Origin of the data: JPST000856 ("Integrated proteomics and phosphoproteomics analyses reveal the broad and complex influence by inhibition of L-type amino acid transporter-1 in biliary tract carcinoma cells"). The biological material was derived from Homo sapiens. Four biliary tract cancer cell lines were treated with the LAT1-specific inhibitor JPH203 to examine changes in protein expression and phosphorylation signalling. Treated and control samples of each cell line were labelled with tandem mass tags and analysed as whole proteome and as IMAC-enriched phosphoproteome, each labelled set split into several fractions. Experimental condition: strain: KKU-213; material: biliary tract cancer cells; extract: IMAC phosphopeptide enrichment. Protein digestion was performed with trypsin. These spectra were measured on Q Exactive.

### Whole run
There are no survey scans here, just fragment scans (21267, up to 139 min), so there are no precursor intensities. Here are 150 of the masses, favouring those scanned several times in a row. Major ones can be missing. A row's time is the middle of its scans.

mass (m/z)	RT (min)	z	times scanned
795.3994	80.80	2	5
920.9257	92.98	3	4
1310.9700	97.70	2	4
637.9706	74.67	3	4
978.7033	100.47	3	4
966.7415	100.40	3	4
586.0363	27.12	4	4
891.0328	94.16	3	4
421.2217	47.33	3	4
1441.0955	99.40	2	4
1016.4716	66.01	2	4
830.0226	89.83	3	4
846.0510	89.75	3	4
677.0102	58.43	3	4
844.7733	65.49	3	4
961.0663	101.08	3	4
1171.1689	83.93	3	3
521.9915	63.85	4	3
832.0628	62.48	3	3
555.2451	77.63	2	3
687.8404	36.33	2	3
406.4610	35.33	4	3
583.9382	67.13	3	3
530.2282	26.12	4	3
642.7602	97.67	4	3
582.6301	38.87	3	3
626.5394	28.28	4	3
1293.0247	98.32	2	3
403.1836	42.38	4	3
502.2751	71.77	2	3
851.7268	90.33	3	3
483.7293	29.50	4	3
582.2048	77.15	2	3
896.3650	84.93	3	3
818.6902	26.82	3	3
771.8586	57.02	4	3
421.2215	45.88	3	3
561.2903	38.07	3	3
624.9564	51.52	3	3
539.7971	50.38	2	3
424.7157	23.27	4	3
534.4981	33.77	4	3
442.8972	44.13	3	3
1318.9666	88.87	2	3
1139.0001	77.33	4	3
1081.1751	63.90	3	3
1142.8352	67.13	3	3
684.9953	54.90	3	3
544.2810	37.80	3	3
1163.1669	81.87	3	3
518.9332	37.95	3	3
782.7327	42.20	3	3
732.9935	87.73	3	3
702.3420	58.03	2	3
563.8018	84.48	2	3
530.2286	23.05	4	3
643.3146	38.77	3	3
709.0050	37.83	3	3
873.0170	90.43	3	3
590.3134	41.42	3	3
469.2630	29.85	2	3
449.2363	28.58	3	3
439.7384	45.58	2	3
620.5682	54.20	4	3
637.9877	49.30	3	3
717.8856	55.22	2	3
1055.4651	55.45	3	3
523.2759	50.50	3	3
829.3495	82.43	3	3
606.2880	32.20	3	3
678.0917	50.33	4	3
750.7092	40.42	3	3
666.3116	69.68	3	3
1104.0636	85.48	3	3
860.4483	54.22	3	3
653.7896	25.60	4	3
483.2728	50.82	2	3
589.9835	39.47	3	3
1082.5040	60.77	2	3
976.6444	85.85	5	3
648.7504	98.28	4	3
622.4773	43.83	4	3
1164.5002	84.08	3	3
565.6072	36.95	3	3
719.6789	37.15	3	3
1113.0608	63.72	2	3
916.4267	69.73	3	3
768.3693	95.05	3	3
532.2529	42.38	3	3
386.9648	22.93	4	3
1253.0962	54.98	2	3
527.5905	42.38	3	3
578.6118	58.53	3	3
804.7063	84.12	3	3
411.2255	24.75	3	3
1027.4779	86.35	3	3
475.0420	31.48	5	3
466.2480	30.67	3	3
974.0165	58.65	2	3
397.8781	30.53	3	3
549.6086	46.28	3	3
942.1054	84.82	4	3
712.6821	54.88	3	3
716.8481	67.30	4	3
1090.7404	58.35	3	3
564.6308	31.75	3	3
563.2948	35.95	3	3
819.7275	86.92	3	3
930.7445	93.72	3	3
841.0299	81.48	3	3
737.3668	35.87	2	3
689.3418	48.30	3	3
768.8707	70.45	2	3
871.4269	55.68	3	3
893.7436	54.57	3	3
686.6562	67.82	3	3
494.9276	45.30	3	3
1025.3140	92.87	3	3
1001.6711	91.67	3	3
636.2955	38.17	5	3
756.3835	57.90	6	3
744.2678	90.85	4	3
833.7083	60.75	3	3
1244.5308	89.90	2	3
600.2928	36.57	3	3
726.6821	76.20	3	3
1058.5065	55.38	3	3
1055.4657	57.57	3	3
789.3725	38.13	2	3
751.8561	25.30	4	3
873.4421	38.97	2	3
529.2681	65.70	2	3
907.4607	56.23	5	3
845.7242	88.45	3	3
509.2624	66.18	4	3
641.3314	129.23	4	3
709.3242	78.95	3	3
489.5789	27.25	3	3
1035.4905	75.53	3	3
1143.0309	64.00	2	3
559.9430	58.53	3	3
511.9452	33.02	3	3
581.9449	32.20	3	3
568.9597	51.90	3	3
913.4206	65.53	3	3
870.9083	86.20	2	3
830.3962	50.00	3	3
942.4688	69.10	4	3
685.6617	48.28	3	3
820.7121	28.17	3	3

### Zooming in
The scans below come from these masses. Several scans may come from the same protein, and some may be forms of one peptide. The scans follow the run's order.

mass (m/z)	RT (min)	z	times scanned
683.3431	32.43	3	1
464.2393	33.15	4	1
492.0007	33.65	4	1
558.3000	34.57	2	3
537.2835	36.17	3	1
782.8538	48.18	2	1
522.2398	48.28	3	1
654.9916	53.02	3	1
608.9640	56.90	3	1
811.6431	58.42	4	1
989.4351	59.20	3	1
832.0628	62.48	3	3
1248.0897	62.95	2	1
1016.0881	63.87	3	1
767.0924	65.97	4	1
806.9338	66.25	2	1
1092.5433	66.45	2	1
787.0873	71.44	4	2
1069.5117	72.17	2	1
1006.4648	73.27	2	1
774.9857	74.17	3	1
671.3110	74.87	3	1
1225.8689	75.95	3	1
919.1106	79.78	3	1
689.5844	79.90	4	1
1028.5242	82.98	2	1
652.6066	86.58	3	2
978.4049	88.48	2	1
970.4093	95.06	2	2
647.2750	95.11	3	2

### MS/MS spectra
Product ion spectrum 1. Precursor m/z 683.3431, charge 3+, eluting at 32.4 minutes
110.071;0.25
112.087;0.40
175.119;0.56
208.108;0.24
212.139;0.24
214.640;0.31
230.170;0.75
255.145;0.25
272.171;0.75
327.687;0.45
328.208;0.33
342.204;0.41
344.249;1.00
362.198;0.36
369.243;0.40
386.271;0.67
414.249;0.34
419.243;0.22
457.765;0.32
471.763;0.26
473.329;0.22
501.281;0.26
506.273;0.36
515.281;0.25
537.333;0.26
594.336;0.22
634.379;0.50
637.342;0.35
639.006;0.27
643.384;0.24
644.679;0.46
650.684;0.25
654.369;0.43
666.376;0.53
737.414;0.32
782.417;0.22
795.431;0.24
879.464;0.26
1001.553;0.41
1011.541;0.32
Peptide call: (tmt)-RPAEATSSPTS(ph)PERPR [very likely, 95%]
Protein: Multiple myeloma tumor-associated protein 2 (MMTAG2, Q9BU76)
Assigned peaks:
175.119 → y1
272.171 → y2
214.640 → y3^2
654.369 → y5
327.687 → y5^2
386.271 → b1
342.204 → b4^2
471.763 → b7^2
515.281 → b8^2
255.145 → y2-NH3
637.342 → y5-NH3
362.198 → y6-H3PO4^2
537.333 → b3-NH3
666.376 → b4-NH3
737.414 → b5-NH3
419.243 → b6-H2O^2
1011.541 → b8-H2O
506.273 → b8-H2O^2
650.684 → p-H3PO4^3
112.087 → imm(R-NH3)
230.170 → cleaved tag

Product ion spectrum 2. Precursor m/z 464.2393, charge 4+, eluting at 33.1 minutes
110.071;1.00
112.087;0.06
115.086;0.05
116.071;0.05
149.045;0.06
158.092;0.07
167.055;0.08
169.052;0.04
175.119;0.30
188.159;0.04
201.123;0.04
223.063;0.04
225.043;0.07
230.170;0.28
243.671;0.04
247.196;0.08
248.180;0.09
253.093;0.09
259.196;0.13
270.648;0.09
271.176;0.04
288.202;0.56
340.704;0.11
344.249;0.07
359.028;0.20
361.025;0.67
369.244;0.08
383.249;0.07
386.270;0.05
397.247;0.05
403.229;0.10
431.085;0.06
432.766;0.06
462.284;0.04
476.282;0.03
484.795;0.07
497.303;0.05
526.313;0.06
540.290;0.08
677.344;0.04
Peptide call: (tmt)-RQPS(ph)IASQHHDIR [near certain, 98%]
Protein: Isoform C of Plasma membrane calcium-transporting ATPase 1 (ATP2B1, P20020-4)
Assigned peaks:
175.119 → y1
288.202 → y2
403.229 → y3
540.290 → y4
270.648 → y4^2
677.344 → y5
386.270 → b1
158.092 → y1-NH3
271.176 → y2-NH3
497.303 → b2-NH3
340.704 → b4-H3PO4^2
397.247 → b5-H3PO4^2
432.766 → b6-H3PO4^2
476.282 → b7-H3PO4^2
253.093 → int(HD)
110.071 → imm(H)
112.087 → imm(R-NH3)
230.170 → cleaved tag

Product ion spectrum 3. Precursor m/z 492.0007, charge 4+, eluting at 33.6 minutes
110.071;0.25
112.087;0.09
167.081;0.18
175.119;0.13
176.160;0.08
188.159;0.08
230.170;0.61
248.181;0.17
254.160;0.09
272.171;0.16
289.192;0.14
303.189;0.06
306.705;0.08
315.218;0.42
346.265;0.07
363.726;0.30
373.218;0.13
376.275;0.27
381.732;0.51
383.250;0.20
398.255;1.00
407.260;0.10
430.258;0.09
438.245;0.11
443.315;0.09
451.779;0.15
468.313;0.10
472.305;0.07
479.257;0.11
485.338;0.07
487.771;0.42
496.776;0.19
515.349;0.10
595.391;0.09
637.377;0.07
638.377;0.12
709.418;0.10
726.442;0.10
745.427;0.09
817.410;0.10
Peptide call: (tmt)-VRHGT(ph)PDPS(ph)PRK(tmt) [near certain, 99%]
Protein: BUD13 homolog (BUD13, Q9BRD0)
Assigned peaks:
376.275 → y1
315.218 → y3^2
485.338 → b2
515.349 → y2-NH3
306.705 → y3-NH3^2
398.255 → y5-H3PO4^2
438.245 → y5-H2O^2
468.313 → b2-NH3
303.189 → b3-NH3^2
381.732 → b5-H3PO4^2
430.258 → b6-H3PO4^2
487.771 → b7-H3PO4^2
254.160 → int(PR)
110.071 → imm(H)
112.087 → imm(R-NH3)
230.170 → cleaved tag

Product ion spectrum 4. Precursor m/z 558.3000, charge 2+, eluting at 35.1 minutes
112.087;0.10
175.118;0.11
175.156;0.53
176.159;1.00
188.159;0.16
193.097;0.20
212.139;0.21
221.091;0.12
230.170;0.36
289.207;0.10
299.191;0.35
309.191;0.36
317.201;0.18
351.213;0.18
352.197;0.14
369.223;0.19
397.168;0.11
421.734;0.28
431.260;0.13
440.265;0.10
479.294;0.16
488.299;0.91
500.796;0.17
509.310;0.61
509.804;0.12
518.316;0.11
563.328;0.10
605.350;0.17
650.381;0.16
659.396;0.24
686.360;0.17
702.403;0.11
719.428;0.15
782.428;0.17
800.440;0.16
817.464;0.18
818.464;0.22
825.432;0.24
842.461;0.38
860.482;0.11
Peptide call: (tmt)-S(ph)PPRPPR [toss-up, 60%]
Assigned peaks:
175.118 → y1
369.223 → y3
719.428 → y6
397.168 → b1
351.213 → y3-H2O
352.197 → y3-NH3
605.350 → y5-NH3
702.403 → y6-NH3
509.310 → p-H3PO4^2
112.087 → imm(R-NH3)
230.170 → cleaved tag

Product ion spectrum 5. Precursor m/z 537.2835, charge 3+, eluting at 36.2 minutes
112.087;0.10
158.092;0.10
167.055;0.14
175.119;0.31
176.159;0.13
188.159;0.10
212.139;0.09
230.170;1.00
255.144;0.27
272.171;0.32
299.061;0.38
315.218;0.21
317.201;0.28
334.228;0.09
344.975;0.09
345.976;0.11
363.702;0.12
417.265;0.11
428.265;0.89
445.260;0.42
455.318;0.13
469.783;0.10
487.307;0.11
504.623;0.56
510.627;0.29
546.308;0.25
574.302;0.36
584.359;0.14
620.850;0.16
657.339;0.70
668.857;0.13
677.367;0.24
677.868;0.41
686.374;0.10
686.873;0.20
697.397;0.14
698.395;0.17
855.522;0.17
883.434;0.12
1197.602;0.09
Peptide call: (tmt)-SQET(ph)PEK(tmt)PR [near certain, 99%]
Protein: Male-specific lethal 1 homolog (MSL1, Q68DK7)
Assigned peaks:
175.119 → y1
272.171 → y2
315.218 → y3^2
855.522 → y5
428.265 → y5^2
317.201 → b1
445.260 → b2
574.302 → b3
158.092 → y1-NH3
255.144 → y2-NH3
469.783 → y6-H3PO4^2
657.339 → b4-H3PO4
883.434 → b6-H3PO4
620.850 → b7-H3PO4^2
417.265 → a2
546.308 → a3
504.623 → p-H3PO4^3
455.318 → int(K(tmt)P)
487.307 → int(EK(tmt))
584.359 → int(PEK(tmt))
112.087 → imm(R-NH3)
230.170 → cleaved tag

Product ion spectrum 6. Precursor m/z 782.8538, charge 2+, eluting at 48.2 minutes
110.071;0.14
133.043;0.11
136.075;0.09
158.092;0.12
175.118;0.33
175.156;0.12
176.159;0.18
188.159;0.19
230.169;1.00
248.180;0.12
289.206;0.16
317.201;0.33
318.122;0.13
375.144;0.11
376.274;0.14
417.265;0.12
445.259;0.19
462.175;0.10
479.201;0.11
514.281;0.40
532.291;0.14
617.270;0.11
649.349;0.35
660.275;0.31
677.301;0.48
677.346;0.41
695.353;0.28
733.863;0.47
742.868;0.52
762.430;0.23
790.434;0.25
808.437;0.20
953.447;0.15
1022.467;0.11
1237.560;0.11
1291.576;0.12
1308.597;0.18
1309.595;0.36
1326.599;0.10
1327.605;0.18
Peptide call: (tmt)-SQS(ph)YIPTSGC(cam)R [near certain, 99%]
Protein: Pleckstrin homology domain-containing family A member 2 (PLEKHA2, Q9HB19)
Assigned peaks:
175.118 → y1
479.201 → y4
677.301 → y6
953.447 → y8
317.201 → b1
445.259 → b2
158.092 → y1-NH3
318.122 → y2-NH3
375.144 → y3-NH3
462.175 → y4-NH3
660.275 → y6-NH3
1022.467 → y9-H3PO4
514.281 → b3-H3PO4
677.346 → b4-H3PO4
790.434 → b5-H3PO4
289.206 → a1
417.265 → a2
733.863 → p-H3PO4^2
133.043 → imm(C(cam))
136.075 → imm(Y)
230.169 → cleaved tag

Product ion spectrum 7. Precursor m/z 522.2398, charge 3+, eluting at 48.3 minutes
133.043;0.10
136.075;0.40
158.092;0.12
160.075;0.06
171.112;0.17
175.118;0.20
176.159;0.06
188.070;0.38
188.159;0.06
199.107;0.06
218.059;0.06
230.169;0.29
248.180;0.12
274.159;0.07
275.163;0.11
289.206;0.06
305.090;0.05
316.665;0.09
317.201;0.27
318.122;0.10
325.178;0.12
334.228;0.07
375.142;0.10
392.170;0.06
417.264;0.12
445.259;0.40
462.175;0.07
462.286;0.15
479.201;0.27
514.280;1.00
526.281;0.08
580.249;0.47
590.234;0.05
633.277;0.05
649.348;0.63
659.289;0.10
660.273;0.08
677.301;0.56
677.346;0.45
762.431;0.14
The same neutral mass as scan 6, at another charge and at about the same time. Shared peaks include scan 6's b1, b2, y1, y4 and y6.
Peptide call: (tmt)-SQS(ph)YIPTSGC(cam)R [near certain, 98%]
Protein: Pleckstrin homology domain-containing family A member 2 (PLEKHA2, Q9HB19)
Assigned peaks:
175.118 → y1
392.170 → y3
479.201 → y4
580.249 → y5
677.301 → y6
317.201 → b1
445.259 → b2
158.092 → y1-NH3
318.122 → y2-NH3
375.142 → y3-NH3
462.175 → y4-NH3
659.289 → y6-H2O
660.273 → y6-NH3
514.280 → b3-H3PO4
677.346 → b4-H3PO4
289.206 → a1
417.264 → a2
171.112 → int(PT-CO)
199.107 → int(PT)
218.059 → int(GC(cam))
305.090 → int(SGC(cam))
133.043 → imm(C(cam))
136.075 → imm(Y)
230.169 → cleaved tag

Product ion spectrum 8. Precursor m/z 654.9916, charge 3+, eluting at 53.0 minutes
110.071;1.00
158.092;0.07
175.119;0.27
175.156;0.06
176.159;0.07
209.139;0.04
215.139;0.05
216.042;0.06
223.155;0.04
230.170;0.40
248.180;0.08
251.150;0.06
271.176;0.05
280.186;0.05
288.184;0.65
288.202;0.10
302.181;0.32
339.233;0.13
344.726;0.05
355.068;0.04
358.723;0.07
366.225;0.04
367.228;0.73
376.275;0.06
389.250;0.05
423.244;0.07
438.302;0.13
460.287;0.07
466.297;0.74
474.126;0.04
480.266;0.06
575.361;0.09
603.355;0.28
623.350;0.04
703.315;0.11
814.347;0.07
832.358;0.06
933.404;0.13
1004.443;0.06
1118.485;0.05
Peptide call: (tmt)-HVHLENATEY(ph)ATLR [near certain, 99%]
Protein: Uncharacterized protein C11orf52 (C11orf52, Q96A22)
Assigned peaks:
175.119 → y1
288.202 → y2
389.250 → y3
460.287 → y4
703.315 → y5
832.358 → y6
933.404 → y7
1004.443 → y8
1118.485 → y9
367.228 → b1
466.297 → b2
603.355 → b3
302.181 → b3^2
358.723 → b4^2
423.244 → b5^2
480.266 → b6^2
158.092 → y1-NH3
271.176 → y2-NH3
814.347 → y6-H2O
339.233 → a1
438.302 → a2
575.361 → a3
215.139 → int(TL)
223.155 → int(HL-CO)
251.150 → int(HL)
474.126 → int(TEY(ph))
110.071 → imm(H)
216.042 → imm(Y(ph))
230.170 → cleaved tag

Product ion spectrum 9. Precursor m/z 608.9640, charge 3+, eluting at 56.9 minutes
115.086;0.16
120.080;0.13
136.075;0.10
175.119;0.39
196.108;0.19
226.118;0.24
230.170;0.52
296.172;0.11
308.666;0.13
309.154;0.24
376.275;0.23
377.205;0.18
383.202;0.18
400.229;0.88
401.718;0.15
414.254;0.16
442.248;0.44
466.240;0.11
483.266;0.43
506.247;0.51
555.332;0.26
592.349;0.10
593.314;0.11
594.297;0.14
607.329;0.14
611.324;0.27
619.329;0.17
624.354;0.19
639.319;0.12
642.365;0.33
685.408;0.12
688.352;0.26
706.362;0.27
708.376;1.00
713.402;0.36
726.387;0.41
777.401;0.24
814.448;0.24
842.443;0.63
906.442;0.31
Peptide call: (tmt)-M(ox)EISAELPQT(ph)PQR [near certain, 99%]
Protein: E3 ubiquitin-protein ligase UBR1 (UBR1, Q8IWV7)
Assigned peaks:
175.119 → y1
400.229 → y3
377.205 → b1
506.247 → b2
619.329 → b3
706.362 → b4
777.401 → b5
906.442 → b6
383.202 → y3-NH3
483.266 → y4-H3PO4
611.324 → y5-H3PO4
708.376 → y6-H3PO4
442.248 → b2-CH4SO
555.332 → b3-CH4SO
642.365 → b4-CH4SO
688.352 → b4-H2O
713.402 → b5-CH4SO
842.443 → b6-CH4SO
226.118 → int(PQ)
230.170 → cleaved tag

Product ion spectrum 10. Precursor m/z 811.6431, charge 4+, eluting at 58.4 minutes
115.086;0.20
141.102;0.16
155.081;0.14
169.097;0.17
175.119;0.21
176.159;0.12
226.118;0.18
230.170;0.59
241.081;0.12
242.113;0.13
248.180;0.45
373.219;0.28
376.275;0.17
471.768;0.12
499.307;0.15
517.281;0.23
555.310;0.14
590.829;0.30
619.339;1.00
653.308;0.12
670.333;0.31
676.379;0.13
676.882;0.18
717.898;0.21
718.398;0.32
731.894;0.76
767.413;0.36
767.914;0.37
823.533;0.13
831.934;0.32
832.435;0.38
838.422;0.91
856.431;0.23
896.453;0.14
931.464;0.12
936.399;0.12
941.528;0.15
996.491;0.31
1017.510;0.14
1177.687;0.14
Peptide call: (tmt)-ISREPEPAAGPQAEESATVSAPAPMS(ph)PTR [very likely, 90%]
Protein: Sodium channel modifier 1 (SCNM1, Q9BWG6)
Assigned peaks:
175.119 → y1
373.219 → y3
936.399 → y8
941.528 → b6
555.310 → b8^2
590.829 → b9^2
619.339 → b10^2
731.894 → b12^2
767.413 → b13^2
831.934 → b14^2
896.453 → b15^2
670.333 → y6-H3PO4
838.422 → y8-H3PO4
996.491 → y10-H3PO4
931.464 → b16-NH3^2
1017.510 → b18-NH3^2
141.102 → int(PA-CO)
155.081 → int(GP)
169.097 → int(PA)
226.118 → int(PQ)
230.170 → cleaved tag
767.914 → b13^2 13C
832.435 → b14^2 13C

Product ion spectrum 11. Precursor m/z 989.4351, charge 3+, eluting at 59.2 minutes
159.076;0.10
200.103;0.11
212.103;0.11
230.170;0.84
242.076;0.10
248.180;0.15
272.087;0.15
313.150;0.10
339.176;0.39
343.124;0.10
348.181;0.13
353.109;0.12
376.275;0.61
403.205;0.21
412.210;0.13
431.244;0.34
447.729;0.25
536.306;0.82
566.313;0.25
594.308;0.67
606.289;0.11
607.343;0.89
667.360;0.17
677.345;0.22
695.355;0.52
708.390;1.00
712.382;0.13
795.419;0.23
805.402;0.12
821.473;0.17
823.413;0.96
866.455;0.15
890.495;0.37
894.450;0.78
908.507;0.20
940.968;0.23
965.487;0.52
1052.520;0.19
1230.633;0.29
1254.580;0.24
Peptide call: (tmt)-GGSYTQAASSDSAQGS(ph)DVS(ph)LTAC(cam)K(tmt) [toss-up, 45%]; alternatively (tmt)-GGSYTQAASSDS(ph)AQGS(ph)DVSLTAC(cam)K(tmt) [long shot, 30%]; alternatively (tmt)-GGSYTQAASSDS(ph)AQGSDVS(ph)LTAC(cam)K(tmt) [long shot, 20%]
The doubt is over which residue is modified.
Protein: HLA class I histocompatibility antigen, A alpha chain (HLA-A, P04439)
Assigned peaks (top candidate):
376.275 → y1
536.306 → y2
607.343 → y3
708.390 → y4
821.473 → y5
431.244 → b3
594.308 → b4
695.355 → b5
823.413 → b6
894.450 → b7
965.487 → b8
1052.520 → b9
1254.580 → b11
890.495 → y6-H3PO4
677.345 → b5-H2O
805.402 → b6-H2O
566.313 → a4
667.360 → a5
795.419 → a6
866.455 → a7
159.076 → int(AS)
200.103 → int(QA)
230.170 → cleaved tag

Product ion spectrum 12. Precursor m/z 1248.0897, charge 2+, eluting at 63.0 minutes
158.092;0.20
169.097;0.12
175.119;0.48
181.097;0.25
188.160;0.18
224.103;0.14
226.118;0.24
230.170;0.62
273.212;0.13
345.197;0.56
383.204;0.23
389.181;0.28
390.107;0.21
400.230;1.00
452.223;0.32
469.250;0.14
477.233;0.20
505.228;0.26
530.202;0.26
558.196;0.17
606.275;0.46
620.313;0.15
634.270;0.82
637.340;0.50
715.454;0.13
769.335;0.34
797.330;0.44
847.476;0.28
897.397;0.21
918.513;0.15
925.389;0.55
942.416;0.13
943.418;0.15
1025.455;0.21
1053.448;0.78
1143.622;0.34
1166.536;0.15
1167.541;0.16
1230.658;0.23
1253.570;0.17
Peptide call: (tmt)-DC(cam)EYQQISPGAAPLPAS(ph)PGAR via the M+1 peak [near certain, 99%]
Protein: Palmitoyltransferase ZDHHC18 (ZDHHC18, Q9NUE0)
Assigned peaks:
175.119 → y1
400.230 → y4
345.197 → b1
505.228 → b2
634.270 → b3
797.330 → b4
925.389 → b5
1053.448 → b6
1166.536 → b7
1253.570 → b8
158.092 → y1-NH3
383.204 → y4-NH3
469.250 → y5-H3PO4
637.340 → y7-H3PO4
847.476 → y9-H3PO4
918.513 → y10-H3PO4
1143.622 → y13-H3PO4
1230.658 → y14-H3PO4
477.233 → a2
606.275 → a3
769.335 → a4
897.397 → a5
1025.455 → a6
169.097 → int(AP)
226.118 → int(PGA)
230.170 → cleaved tag
1167.541 → b7 13C

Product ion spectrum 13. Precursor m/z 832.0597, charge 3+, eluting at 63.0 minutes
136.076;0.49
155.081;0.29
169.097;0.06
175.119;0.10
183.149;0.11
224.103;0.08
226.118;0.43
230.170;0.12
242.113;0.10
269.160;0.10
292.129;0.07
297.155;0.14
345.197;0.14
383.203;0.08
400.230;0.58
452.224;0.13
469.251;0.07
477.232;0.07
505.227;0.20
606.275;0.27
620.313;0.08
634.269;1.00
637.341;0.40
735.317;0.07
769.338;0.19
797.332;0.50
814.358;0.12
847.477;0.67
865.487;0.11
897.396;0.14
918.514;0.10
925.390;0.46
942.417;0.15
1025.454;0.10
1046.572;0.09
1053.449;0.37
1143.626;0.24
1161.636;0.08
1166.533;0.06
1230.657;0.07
Peptide call: (tmt)-DC(cam)EYQQISPGAAPLPAS(ph)PGAR [near certain, 99%]
Protein: Palmitoyltransferase ZDHHC18 (ZDHHC18, Q9NUE0)
Assigned peaks:
175.119 → y1
400.230 → y4
735.317 → y7
345.197 → b1
505.227 → b2
634.269 → b3
797.332 → b4
925.390 → b5
1053.449 → b6
1166.533 → b7
383.203 → y4-NH3
469.251 → y5-H3PO4
637.341 → y7-H3PO4
847.477 → y9-H3PO4
918.514 → y10-H3PO4
1046.572 → y12-H3PO4
1143.626 → y13-H3PO4
1230.657 → y14-H3PO4
477.232 → a2
606.275 → a3
769.338 → a4
897.396 → a5
1025.454 → a6
155.081 → int(PG)
169.097 → int(AP)
224.103 → int(SPG-H2O)
226.118 → int(PGA)
242.113 → int(SPG)
292.129 → int(YQ)
297.155 → int(PGAA)
136.076 → imm(Y)
230.170 → cleaved tag

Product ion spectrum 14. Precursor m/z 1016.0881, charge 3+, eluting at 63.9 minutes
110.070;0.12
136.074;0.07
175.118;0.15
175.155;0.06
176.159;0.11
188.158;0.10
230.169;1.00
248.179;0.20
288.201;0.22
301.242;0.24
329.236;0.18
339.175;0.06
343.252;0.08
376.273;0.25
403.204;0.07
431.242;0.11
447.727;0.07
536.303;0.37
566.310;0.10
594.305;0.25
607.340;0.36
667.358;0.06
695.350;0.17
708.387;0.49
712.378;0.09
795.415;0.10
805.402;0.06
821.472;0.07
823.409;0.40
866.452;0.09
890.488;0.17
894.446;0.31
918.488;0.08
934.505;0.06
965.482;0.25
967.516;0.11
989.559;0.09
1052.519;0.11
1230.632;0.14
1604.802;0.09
Peptide call: (tmt)-GGSYTQAASS(ph)DSAQGS(ph)DVS(ph)LTAC(cam)K(tmt) [long shot, 30%]; alternatively (tmt)-GGSYTQAASSDS(ph)AQGS(ph)DVS(ph)LTAC(cam)K(tmt) [long shot, 30%]; alternatively (tmt)-GGSYTQAASS(ph)DS(ph)AQGSDVS(ph)LTAC(cam)K(tmt) [long shot, 25%]
The doubt is over which residue is modified.
Protein: HLA class I histocompatibility antigen, A alpha chain (HLA-A, P04439)
Assigned peaks (top candidate):
376.273 → y1
536.303 → y2
607.340 → y3
708.387 → y4
821.472 → y5
431.242 → b3
594.305 → b4
695.350 → b5
823.409 → b6
894.446 → b7
965.482 → b8
1052.519 → b9
890.488 → y6-H3PO4
989.559 → y7-H3PO4
805.402 → b6-H2O
566.310 → a4
667.358 → a5
795.415 → a6
866.452 → a7
136.074 → imm(Y)
230.169 → cleaved tag

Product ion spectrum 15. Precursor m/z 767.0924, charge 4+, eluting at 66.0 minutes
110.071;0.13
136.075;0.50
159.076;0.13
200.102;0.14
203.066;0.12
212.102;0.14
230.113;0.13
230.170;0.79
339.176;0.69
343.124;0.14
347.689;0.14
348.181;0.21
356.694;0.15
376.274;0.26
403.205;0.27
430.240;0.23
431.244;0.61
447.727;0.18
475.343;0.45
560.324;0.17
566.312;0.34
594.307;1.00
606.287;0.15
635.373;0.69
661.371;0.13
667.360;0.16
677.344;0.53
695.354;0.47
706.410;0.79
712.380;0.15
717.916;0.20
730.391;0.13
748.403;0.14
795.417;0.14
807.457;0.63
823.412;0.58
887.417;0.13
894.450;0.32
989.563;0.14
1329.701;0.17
Peptide call: (tmt)-GGSYTQAAS(ph)SDSAQGSDVS(ph)LTAC(cam)K(tmt)V [long shot, 30%]; alternatively (tmt)-GGSYTQAASSDSAQGS(ph)DVS(ph)LTAC(cam)K(tmt)V [long shot, 15%]; alternatively (tmt)-GGSYTQAASS(ph)DSAQGSDVS(ph)LTAC(cam)K(tmt)V [long shot, 15%]; alternatively (tmt)-GGSYTQAASSDS(ph)AQGSDVS(ph)LTAC(cam)K(tmt)V [long shot, 15%]
The doubt is over which residue is modified.
Protein: HLA class I histocompatibility antigen, A alpha chain (HLA-A, P04439), if the peptide is right
Assigned peaks (top candidate):
475.343 → y2
635.373 → y3
706.410 → y4
807.457 → y5
431.244 → b3
594.307 → b4
695.354 → b5
823.412 → b6
894.450 → b7
989.563 → y7-H3PO4
677.344 → b5-H2O
566.312 → a4
667.360 → a5
795.417 → a6
159.076 → int(SA)
200.102 → int(QA)
203.066 → int(SD)
212.102 → int(TQ-H2O)
230.113 → int(TQ)
136.075 → imm(Y)
230.170 → cleaved tag

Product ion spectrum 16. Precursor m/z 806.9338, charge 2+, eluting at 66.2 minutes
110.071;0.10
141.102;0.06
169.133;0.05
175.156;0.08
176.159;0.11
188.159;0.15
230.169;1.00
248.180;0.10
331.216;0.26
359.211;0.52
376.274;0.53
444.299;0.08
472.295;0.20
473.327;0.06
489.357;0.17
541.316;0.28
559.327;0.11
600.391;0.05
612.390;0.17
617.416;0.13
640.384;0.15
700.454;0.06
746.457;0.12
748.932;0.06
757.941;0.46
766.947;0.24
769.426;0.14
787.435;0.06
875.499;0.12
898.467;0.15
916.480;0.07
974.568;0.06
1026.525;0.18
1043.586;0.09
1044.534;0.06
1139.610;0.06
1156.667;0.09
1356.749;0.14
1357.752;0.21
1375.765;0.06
Peptide call: (tmt)-ELS(ph)VEEQIK(tmt) [near certain, 99%]
Protein: LIM domain and actin-binding protein 1 (LIMA1, Q9UHB6)
Assigned peaks:
376.274 → y1
489.357 → y2
617.416 → y3
746.457 → y4
875.499 → y5
974.568 → y6
359.211 → b1
472.295 → b2
600.391 → y3-NH3
1043.586 → y7-H3PO4
1156.667 → y8-H3PO4
541.316 → b3-H3PO4
640.384 → b4-H3PO4
769.426 → b5-H3PO4
898.467 → b6-H3PO4
1026.525 → b7-H3PO4
1139.610 → b8-H3PO4
331.216 → a1
444.299 → a2
757.941 → p-H3PO4^2
230.169 → cleaved tag

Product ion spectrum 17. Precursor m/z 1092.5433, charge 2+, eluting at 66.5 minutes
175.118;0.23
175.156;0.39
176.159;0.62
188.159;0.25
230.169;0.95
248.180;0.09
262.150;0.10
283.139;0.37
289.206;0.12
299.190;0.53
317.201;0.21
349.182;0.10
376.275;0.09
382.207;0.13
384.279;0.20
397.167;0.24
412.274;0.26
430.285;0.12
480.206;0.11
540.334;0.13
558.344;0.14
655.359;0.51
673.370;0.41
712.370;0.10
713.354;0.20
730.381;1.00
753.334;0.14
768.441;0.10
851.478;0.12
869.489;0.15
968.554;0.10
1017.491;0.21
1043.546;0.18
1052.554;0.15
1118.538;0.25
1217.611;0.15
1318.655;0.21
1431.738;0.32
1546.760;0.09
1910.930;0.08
Peptide call: (tmt)-S(ph)IQDLTVTGTEPGQVSSR [near certain, 99%]
Protein: Mitogen-activated protein kinase kinase kinase 7 (MAP3K7, O43318)
Assigned peaks:
175.118 → y1
262.150 → y2
349.182 → y3
730.381 → y7
1017.491 → y10
1118.538 → y11
1217.611 → y12
1318.655 → y13
1431.738 → y14
1546.760 → y15
397.167 → b1
753.334 → b4
712.370 → y7-H2O
713.354 → y7-NH3
412.274 → b2-H3PO4
540.334 → b3-H3PO4
655.359 → b4-H3PO4
768.441 → b5-H3PO4
869.489 → b6-H3PO4
968.554 → b7-H3PO4
1043.546 → p-H3PO4^2
283.139 → int(PGQ)
382.207 → int(PGQV)
230.169 → cleaved tag

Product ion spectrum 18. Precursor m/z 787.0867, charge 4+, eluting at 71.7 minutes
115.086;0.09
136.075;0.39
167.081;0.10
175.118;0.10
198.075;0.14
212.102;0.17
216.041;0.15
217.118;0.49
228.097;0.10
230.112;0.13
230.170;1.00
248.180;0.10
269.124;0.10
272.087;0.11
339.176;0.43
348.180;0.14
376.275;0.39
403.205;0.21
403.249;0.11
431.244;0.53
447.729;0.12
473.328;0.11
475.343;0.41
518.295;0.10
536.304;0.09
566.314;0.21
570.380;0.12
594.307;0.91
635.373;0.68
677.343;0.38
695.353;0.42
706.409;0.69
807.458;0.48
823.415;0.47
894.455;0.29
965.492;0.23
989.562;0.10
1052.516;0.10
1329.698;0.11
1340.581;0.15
Peptide call: (tmt)-GGSYTQAASS(ph)DS(ph)AQGSDVS(ph)LTAC(cam)K(tmt)V [long shot, 20%]; alternatively (tmt)-GGSYTQAASS(ph)DSAQGS(ph)DVS(ph)LTAC(cam)K(tmt)V [long shot, 20%]; alternatively (tmt)-GGSYTQAASSDS(ph)AQGS(ph)DVS(ph)LTAC(cam)K(tmt)V [long shot, 20%]; alternatively (tmt)-GGSYTQAASS(ph)DS(ph)AQGS(ph)DVSLTAC(cam)K(tmt)V [long shot, 5%]
The doubt is over which residue is modified.
Protein: HLA class I histocompatibility antigen, A alpha chain (HLA-A, P04439), if the peptide is right
Assigned peaks (top candidate):
475.343 → y2
635.373 → y3
706.409 → y4
807.458 → y5
431.244 → b3
594.307 → b4
695.353 → b5
823.415 → b6
894.455 → b7
965.492 → b8
1052.516 → b9
989.562 → y7-H3PO4
677.343 → b5-H2O
403.249 → a3
566.314 → a4
212.102 → int(TQ-H2O)
230.112 → int(TQ)
518.295 → int(C(cam)K(tmt))
136.075 → imm(Y)
230.170 → cleaved tag

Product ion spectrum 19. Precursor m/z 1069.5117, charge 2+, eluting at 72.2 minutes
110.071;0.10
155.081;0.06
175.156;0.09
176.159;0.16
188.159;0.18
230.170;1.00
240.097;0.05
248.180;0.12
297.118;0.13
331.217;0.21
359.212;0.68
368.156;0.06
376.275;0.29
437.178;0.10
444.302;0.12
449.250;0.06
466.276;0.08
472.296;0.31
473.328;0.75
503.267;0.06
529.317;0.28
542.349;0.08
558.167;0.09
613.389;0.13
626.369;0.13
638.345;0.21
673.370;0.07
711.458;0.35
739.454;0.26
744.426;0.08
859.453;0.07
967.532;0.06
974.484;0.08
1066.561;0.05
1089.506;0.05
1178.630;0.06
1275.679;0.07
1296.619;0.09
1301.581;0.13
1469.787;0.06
Peptide call: (tmt)-ELGPLPDDDDMAS(ph)PK(tmt) [near certain, 99%]
Protein: Protein polybromo-1 (PBRM1, Q86U86)
Assigned peaks:
376.275 → y1
473.328 → y2
359.212 → b1
472.296 → b2
529.317 → b3
626.369 → b4
739.454 → b5
1066.561 → b8
1296.619 → b10
542.349 → y3-H3PO4
613.389 → y4-H3PO4
744.426 → y5-H3PO4
859.453 → y6-H3PO4
974.484 → y7-H3PO4
1089.506 → y8-H3PO4
1301.581 → y10-H3PO4
331.217 → a1
444.302 → a2
711.458 → a5
155.081 → int(GP)
558.167 → int(PDDDD)
230.170 → cleaved tag

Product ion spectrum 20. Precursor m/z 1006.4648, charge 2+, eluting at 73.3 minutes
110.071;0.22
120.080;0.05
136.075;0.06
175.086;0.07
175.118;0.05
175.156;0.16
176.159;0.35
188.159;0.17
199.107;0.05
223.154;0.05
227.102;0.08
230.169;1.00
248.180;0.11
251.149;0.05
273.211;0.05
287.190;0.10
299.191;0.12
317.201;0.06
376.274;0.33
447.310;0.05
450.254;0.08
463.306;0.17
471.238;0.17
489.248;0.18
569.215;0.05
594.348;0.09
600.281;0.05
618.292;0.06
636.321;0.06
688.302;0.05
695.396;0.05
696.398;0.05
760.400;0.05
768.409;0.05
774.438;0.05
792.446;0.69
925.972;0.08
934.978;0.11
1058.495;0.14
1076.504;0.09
Peptide call: (tmt)-S(ph)GDEM(ox)IFDPTMSK(tmt) [near certain, 99%]
Protein: Eukaryotic translation initiation factor 2 subunit 2 (EIF2S2, P20042)
Assigned peaks:
376.274 → y1
463.306 → y2
594.348 → y3
695.396 → y4
792.446 → y5
569.215 → b3
774.438 → y5-H2O
471.238 → b3-H3PO4
600.281 → b4-H3PO4
120.080 → imm(F)
230.169 → cleaved tag

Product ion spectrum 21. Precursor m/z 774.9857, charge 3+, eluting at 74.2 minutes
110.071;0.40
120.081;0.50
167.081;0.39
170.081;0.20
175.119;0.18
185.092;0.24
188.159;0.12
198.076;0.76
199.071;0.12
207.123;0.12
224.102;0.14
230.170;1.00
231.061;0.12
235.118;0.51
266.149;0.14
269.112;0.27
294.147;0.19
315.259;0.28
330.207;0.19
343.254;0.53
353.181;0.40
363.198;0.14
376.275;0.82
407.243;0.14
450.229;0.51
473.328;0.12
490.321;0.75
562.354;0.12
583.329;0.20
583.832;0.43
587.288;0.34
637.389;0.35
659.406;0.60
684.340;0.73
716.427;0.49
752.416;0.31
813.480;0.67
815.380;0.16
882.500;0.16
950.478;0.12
Peptide call: (tmt)-IFFDT(ph)DDDDDMPHSTSR [near certain, 99%]
Protein: E3 ubiquitin-protein ligase Praja-1 (PJA1, Q8NG27)
Assigned peaks:
175.119 → y1
363.198 → y3
450.229 → y4
587.288 → y5
294.147 → y5^2
684.340 → y6
815.380 → y7
343.254 → b1
490.321 → b2
637.389 → b3
752.416 → b4
950.478 → b6-H3PO4
315.259 → a1
110.071 → imm(H)
120.081 → imm(F)
230.170 → cleaved tag

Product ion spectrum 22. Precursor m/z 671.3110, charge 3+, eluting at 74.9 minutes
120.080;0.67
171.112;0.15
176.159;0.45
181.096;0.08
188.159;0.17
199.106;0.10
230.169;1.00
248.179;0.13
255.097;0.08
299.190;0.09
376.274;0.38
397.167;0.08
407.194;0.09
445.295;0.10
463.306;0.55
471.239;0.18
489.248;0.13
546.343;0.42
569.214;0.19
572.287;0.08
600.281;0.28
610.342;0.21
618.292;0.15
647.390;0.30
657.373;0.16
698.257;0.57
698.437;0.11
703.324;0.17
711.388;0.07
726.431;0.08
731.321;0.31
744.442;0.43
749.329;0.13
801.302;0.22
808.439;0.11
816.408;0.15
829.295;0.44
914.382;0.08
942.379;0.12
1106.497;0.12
The same neutral mass as scan 20, in a different charge state, but 2 min later. A modification may sit on another residue here, which would move the fragments between the two sites. The peaks in common include scan 20's b3, y1 and y2.
Peptide call: (tmt)-S(ph)GDEMIFDPTM(ox)SK(tmt) [near certain, 99%]
Protein: Eukaryotic translation initiation factor 2 subunit 2 (EIF2S2, P20042)
Assigned peaks:
376.274 → y1
463.306 → y2
610.342 → y3
711.388 → y4
808.439 → y5
397.167 → b1
569.214 → b3
698.257 → b4
829.295 → b5
942.379 → b6
445.295 → y2-H2O
546.343 → y3-CH4SO
647.390 → y4-CH4SO
744.442 → y5-CH4SO
471.239 → b3-H3PO4
600.281 → b4-H3PO4
731.321 → b5-H3PO4
1106.497 → b8-H3PO4
801.302 → a5
914.382 → a6
171.112 → int(PT-CO)
181.096 → int(PT-H2O)
199.106 → int(PT)
120.080 → imm(F)
230.169 → cleaved tag

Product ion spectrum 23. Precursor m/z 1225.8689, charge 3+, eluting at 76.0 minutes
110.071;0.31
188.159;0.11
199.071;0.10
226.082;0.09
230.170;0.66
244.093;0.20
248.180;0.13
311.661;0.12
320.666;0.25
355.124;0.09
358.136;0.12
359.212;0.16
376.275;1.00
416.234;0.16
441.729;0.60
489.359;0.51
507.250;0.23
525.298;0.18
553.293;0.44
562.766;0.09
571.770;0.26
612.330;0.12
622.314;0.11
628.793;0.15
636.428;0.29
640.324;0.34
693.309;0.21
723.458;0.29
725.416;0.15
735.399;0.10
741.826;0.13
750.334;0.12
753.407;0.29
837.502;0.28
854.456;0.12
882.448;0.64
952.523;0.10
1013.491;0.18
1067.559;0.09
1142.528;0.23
Peptide call: (tmt)-EGHSLEMENENLVENGADS(ph)DEDDNSFLK(tmt) [near certain, 99%]
Protein: LIM domain and actin-binding protein 1 (LIMA1, Q9UHB6)
Assigned peaks:
376.275 → y1
489.359 → y2
636.428 → y3
723.458 → y4
837.502 → y5
952.523 → y6
1067.559 → y7
359.212 → b1
416.234 → b2
553.293 → b3
640.324 → b4
320.666 → b4^2
753.407 → b5
882.448 → b6
441.729 → b6^2
1013.491 → b7
507.250 → b7^2
1142.528 → b8
571.770 → b8^2
628.793 → b9^2
693.309 → b10^2
750.334 → b11^2
622.314 → b4-H2O
311.661 → b4-H2O^2
735.399 → b5-H2O
562.766 → b8-H2O^2
741.826 → b11-NH3^2
525.298 → a3
612.330 → a4
725.416 → a5
854.456 → a6
226.082 → int(EN-H2O)
244.093 → int(EN)
358.136 → int(NEN)
110.071 → imm(H)
230.170 → cleaved tag

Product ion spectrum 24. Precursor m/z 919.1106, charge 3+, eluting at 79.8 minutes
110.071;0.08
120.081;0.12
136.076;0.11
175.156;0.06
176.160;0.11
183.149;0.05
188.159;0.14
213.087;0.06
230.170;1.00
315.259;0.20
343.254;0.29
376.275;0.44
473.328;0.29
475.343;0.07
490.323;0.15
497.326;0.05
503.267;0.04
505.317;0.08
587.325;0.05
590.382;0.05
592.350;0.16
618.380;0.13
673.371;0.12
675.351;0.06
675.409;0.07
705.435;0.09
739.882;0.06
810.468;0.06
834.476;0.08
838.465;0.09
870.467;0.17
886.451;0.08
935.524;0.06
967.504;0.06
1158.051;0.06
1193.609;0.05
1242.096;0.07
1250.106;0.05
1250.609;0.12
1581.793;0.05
Peptide call: (tmt)-LFQGYET(ph)EEREETELSEK(tmt) [near certain, 99%]
Protein: Male-specific lethal 1 homolog (MSL1, Q68DK7)
Assigned peaks:
376.275 → y1
505.317 → y2
592.350 → y3
705.435 → y4
834.476 → y5
935.524 → y6
1193.609 → y8
739.882 → y10^2
343.254 → b1
490.323 → b2
618.380 → b3
838.465 → b5
967.504 → b6
1158.051 → y17-H3PO4^2
315.259 → a1
590.382 → a3
810.468 → a5
886.451 → p-H3PO4^3
120.081 → imm(F)
136.076 → imm(Y)
230.170 → cleaved tag

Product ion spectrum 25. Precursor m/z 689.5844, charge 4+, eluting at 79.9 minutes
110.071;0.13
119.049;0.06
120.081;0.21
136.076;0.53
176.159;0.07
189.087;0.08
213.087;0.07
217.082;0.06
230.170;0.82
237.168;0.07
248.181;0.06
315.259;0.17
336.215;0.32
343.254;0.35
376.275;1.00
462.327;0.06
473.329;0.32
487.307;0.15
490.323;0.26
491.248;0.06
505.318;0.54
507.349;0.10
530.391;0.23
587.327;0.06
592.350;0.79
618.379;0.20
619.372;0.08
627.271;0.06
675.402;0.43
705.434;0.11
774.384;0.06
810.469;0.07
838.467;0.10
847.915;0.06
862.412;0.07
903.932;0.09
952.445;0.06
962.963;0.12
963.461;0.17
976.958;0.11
Same neutral mass as scan 24, in a different charge state and at about the same time. Recurring here: that scan's b1, b2, b3, b5, y1, y2, y3 and y4.
Peptide call: (tmt)-LFQGYET(ph)EEREETELSEK(tmt) [likely, 65%]; alternatively (tmt)-LFQGYETEEREET(ph)ELSEK(tmt) [long shot, 30%]
The doubt is over which residue is modified.
Protein: Male-specific lethal 1 homolog (MSL1, Q68DK7)
Assigned peaks (top candidate):
376.275 → y1
505.318 → y2
592.350 → y3
705.434 → y4
343.254 → b1
490.323 → b2
618.379 → b3
675.402 → b4
838.467 → b5
487.307 → y2-H2O
976.958 → b14-H3PO4^2
315.259 → a1
462.327 → a2
810.469 → a5
189.087 → int(SE-CO)
217.082 → int(SE)
120.081 → imm(F)
136.076 → imm(Y)
230.170 → cleaved tag

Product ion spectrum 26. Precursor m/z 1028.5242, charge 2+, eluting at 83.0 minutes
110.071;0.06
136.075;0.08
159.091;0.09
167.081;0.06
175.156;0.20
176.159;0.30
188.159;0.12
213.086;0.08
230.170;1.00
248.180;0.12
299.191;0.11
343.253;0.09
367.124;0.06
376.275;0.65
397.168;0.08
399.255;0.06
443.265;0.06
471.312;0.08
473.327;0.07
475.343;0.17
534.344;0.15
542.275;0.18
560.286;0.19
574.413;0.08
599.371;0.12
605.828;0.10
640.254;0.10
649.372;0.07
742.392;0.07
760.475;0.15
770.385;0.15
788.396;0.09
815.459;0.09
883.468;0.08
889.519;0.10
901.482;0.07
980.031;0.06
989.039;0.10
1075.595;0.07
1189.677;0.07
Peptide call: (tmt)-S(ph)QDVELWEGEVVK(tmt) [near certain, 99%]
Protein: LIM domain and actin-binding protein 1 (LIMA1, Q9UHB6)
Assigned peaks:
376.275 → y1
475.343 → y2
574.413 → y3
760.475 → y5
889.519 → y6
1075.595 → y7
397.168 → b1
640.254 → b3
542.275 → b3-H3PO4
770.385 → b5-H3PO4
883.468 → b6-H3PO4
159.091 → imm(W)
230.170 → cleaved tag

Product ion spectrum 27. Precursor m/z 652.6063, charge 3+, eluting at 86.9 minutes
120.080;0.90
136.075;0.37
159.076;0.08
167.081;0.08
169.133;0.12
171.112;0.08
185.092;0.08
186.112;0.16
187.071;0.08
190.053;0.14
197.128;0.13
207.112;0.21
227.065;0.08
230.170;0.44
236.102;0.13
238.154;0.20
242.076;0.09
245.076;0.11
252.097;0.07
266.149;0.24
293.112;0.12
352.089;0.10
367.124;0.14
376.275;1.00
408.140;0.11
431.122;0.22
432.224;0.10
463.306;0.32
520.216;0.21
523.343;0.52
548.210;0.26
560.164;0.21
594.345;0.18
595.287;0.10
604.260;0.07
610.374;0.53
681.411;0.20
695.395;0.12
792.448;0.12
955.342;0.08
Relative to scan 20, this peptide measures about 56.12 Da lighter. The peaks in common include scan 20's y1, y2, y3, y4 and y5.
Peptide call: (ac)-M(ox)S(ph)GDEMIFDPTMSK(tmt) [near certain, 99%]
Protein: Eukaryotic translation initiation factor 2 subunit 2 (EIF2S2, P20042)
Assigned peaks:
376.275 → y1
463.306 → y2
594.345 → y3
695.395 → y4
792.448 → y5
190.053 → b1
431.122 → b4-H3PO4
560.164 → b5-H3PO4
120.080 → imm(F)
230.170 → cleaved tag

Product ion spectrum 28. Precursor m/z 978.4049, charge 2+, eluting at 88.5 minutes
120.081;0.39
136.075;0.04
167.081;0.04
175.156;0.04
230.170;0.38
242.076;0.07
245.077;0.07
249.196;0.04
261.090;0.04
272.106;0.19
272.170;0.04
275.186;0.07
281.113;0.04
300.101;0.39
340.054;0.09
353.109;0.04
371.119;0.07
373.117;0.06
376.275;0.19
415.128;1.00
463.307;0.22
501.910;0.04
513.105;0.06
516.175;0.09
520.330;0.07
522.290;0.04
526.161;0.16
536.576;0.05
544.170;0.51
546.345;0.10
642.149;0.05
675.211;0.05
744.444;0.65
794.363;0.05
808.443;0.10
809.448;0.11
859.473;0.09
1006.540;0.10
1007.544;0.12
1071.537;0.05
Against scan 22, this peptide measures about 56.12 Da lighter. Shared peaks include that scan's y1, y2 and y5. Shifted by that mass: scan 22's b3 to 513.105 (b4 here), b4 to 642.149 (b5 here).
Peptide call: (ac)-MS(ph)GDEMIFDPTM(ox)SK(tmt) [near certain, 99%]
Protein: Eukaryotic translation initiation factor 2 subunit 2 (EIF2S2, P20042)
Assigned peaks:
376.275 → y1
463.307 → y2
808.443 → y5
513.105 → b4
642.149 → b5
546.345 → y3-CH4SO
744.444 → y5-CH4SO
859.473 → y6-CH4SO
1006.540 → y7-CH4SO
300.101 → b3-H3PO4
415.128 → b4-H3PO4
544.170 → b5-H3PO4
675.211 → b6-H3PO4
245.077 → int(DE)
261.090 → int(EM)
340.054 → int(S(ph)GD)
120.081 → imm(F)
230.170 → cleaved tag
1007.544 → y7-CH4SO 13C

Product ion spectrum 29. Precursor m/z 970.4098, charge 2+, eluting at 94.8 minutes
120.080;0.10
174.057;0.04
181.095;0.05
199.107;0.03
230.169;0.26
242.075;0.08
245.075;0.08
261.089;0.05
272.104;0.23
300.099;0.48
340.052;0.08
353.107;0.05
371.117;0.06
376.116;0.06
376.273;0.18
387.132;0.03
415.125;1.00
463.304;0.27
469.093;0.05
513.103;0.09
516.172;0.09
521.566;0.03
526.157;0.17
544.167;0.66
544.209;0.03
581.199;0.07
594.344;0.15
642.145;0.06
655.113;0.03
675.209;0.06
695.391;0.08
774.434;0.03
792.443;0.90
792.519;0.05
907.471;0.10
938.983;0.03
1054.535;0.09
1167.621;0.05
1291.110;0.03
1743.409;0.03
Against scan 28, the neutral mass is about 15.99 Da lighter. The peaks in common include that scan's b4, b5, y1 and y2. Moved by the same mass: scan 28's y5 to 792.443.
Peptide call: (ac)-MS(ph)GDEMIFDPTMSK(tmt) [near certain, 99%]
Protein: Eukaryotic translation initiation factor 2 subunit 2 (EIF2S2, P20042)
Assigned peaks:
376.273 → y1
463.304 → y2
594.344 → y3
695.391 → y4
792.443 → y5
907.471 → y6
1054.535 → y7
1167.621 → y8
174.057 → b1
513.103 → b4
642.145 → b5
774.434 → y5-H2O
300.099 → b3-H3PO4
415.125 → b4-H3PO4
544.167 → b5-H3PO4
675.209 → b6-H3PO4
181.095 → int(PT-H2O)
199.107 → int(PT)
245.075 → int(DE)
261.089 → int(EM)
340.052 → int(S(ph)GD)
376.116 → int(DEM)
469.093 → int(S(ph)GDE)
120.080 → imm(F)
230.169 → cleaved tag

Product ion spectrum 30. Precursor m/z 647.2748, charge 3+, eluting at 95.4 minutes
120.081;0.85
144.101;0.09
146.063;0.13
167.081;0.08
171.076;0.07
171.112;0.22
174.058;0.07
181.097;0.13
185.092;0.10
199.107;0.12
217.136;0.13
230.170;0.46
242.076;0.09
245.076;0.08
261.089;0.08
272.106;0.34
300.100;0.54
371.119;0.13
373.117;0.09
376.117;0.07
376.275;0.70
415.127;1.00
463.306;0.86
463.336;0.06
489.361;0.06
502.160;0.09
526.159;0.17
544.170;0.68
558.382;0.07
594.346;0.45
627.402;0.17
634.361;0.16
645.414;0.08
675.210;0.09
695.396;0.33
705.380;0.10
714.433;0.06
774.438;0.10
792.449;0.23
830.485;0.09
Same neutral mass as scan 29, in a different charge state. The peaks in common include that scan's b1, y1, y2, y3, y4 and y5.
Peptide call: (ac)-MS(ph)GDEMIFDPTMSK(tmt) [near certain, 99%]
Protein: Eukaryotic translation initiation factor 2 subunit 2 (EIF2S2, P20042)
Assigned peaks:
376.275 → y1
463.306 → y2
594.346 → y3
695.396 → y4
792.449 → y5
174.058 → b1
774.438 → y5-H2O
300.100 → b3-H3PO4
415.127 → b4-H3PO4
544.170 → b5-H3PO4
675.210 → b6-H3PO4
146.063 → a1
171.112 → int(PT-CO)
181.097 → int(PT-H2O)
199.107 → int(PT)
245.076 → int(DE)
261.089 → int(EM)
376.117 → int(DEM)
120.081 → imm(F)
230.170 → cleaved tag

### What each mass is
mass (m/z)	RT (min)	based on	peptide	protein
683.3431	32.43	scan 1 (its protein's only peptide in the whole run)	(tmt)-RPAEATSSPTS(ph)PERPR	MMTAG2 (rests on one peptide)
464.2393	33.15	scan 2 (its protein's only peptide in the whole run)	(tmt)-RQPS(ph)IASQHHDIR	ATP2B1 (rests on one peptide)
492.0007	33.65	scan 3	(tmt)-VRHGT(ph)PDPS(ph)PRK(tmt)	BUD13
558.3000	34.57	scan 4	(tmt)-S(ph)PPRPPR (uncertain)	-
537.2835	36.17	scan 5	(tmt)-SQET(ph)PEK(tmt)PR	MSL1
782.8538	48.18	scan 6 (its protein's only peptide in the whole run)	(tmt)-SQS(ph)YIPTSGC(cam)R	PLEKHA2 (rests on one peptide)
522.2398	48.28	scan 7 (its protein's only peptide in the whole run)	(tmt)-SQS(ph)YIPTSGC(cam)R	PLEKHA2 (rests on one peptide)
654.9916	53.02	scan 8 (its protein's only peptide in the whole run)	(tmt)-HVHLENATEY(ph)ATLR	C11orf52 (rests on one peptide)
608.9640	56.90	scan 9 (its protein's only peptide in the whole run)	(tmt)-M(ox)EISAELPQT(ph)PQR	UBR1 (rests on one peptide)
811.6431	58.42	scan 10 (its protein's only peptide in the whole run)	(tmt)-ISREPEPAAGPQAEESATVSAPAPMS(ph)PTR	SCNM1 (rests on one peptide)
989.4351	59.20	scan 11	(tmt)-GGSYTQAASSDSAQGS(ph)DVS(ph)LTAC(cam)K(tmt) (site uncertain)	HLA-A
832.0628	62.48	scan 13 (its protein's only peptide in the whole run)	(tmt)-DC(cam)EYQQISPGAAPLPAS(ph)PGAR	ZDHHC18 (rests on one peptide)
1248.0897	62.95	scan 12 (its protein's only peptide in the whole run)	(tmt)-DC(cam)EYQQISPGAAPLPAS(ph)PGAR via the M+1 peak	ZDHHC18 (rests on one peptide)
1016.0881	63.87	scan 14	(tmt)-GGSYTQAASS(ph)DSAQGS(ph)DVS(ph)LTAC(cam)K(tmt) (site uncertain)	HLA-A
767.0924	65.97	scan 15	(tmt)-GGSYTQAAS(ph)SDSAQGSDVS(ph)LTAC(cam)K(tmt)V (only a guess)	HLA-A, if the peptide is right
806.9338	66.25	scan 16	(tmt)-ELS(ph)VEEQIK(tmt)	LIMA1
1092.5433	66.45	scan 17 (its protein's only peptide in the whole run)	(tmt)-S(ph)IQDLTVTGTEPGQVSSR	MAP3K7 (rests on one peptide)
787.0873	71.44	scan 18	(tmt)-GGSYTQAASS(ph)DS(ph)AQGSDVS(ph)LTAC(cam)K(tmt)V (only a guess)	HLA-A, if the peptide is right
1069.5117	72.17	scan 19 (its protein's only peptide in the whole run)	(tmt)-ELGPLPDDDDMAS(ph)PK(tmt)	PBRM1 (rests on one peptide)
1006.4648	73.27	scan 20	(tmt)-S(ph)GDEM(ox)IFDPTMSK(tmt)	EIF2S2
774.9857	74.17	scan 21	(tmt)-IFFDT(ph)DDDDDMPHSTSR	PJA1
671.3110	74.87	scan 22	(tmt)-S(ph)GDEMIFDPTM(ox)SK(tmt)	EIF2S2
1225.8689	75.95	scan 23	(tmt)-EGHSLEMENENLVENGADS(ph)DEDDNSFLK(tmt)	LIMA1
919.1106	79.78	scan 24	(tmt)-LFQGYET(ph)EEREETELSEK(tmt)	MSL1
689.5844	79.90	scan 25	(tmt)-LFQGYET(ph)EEREETELSEK(tmt) (site uncertain)	MSL1
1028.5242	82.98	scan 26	(tmt)-S(ph)QDVELWEGEVVK(tmt)	LIMA1
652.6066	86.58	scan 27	(ac)-M(ox)S(ph)GDEMIFDPTMSK(tmt)	EIF2S2
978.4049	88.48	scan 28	(ac)-MS(ph)GDEMIFDPTM(ox)SK(tmt)	EIF2S2
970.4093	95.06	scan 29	(ac)-MS(ph)GDEMIFDPTMSK(tmt)	EIF2S2
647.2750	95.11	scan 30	(ac)-MS(ph)GDEMIFDPTMSK(tmt)	EIF2S2

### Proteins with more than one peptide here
- Scans 5, 24 and 25: 2 peptides of Male-specific lethal 1 homolog (MSL1, Q68DK7). These scans cover residues 282-299 and 383-391 of its 614 residues.
- Scans 16, 23 and 26: 3 peptides of LIM domain and actin-binding protein 1 (LIMA1, Q9UHB6). These scans cover residues 668-695 and 726-747 of its 759 residues.
- Scans 20, 22, 27, 28, 29 and 30: 2 peptides of Eukaryotic translation initiation factor 2 subunit 2 (EIF2S2, P20042). These scans cover residues 1-14 of its 333 residues.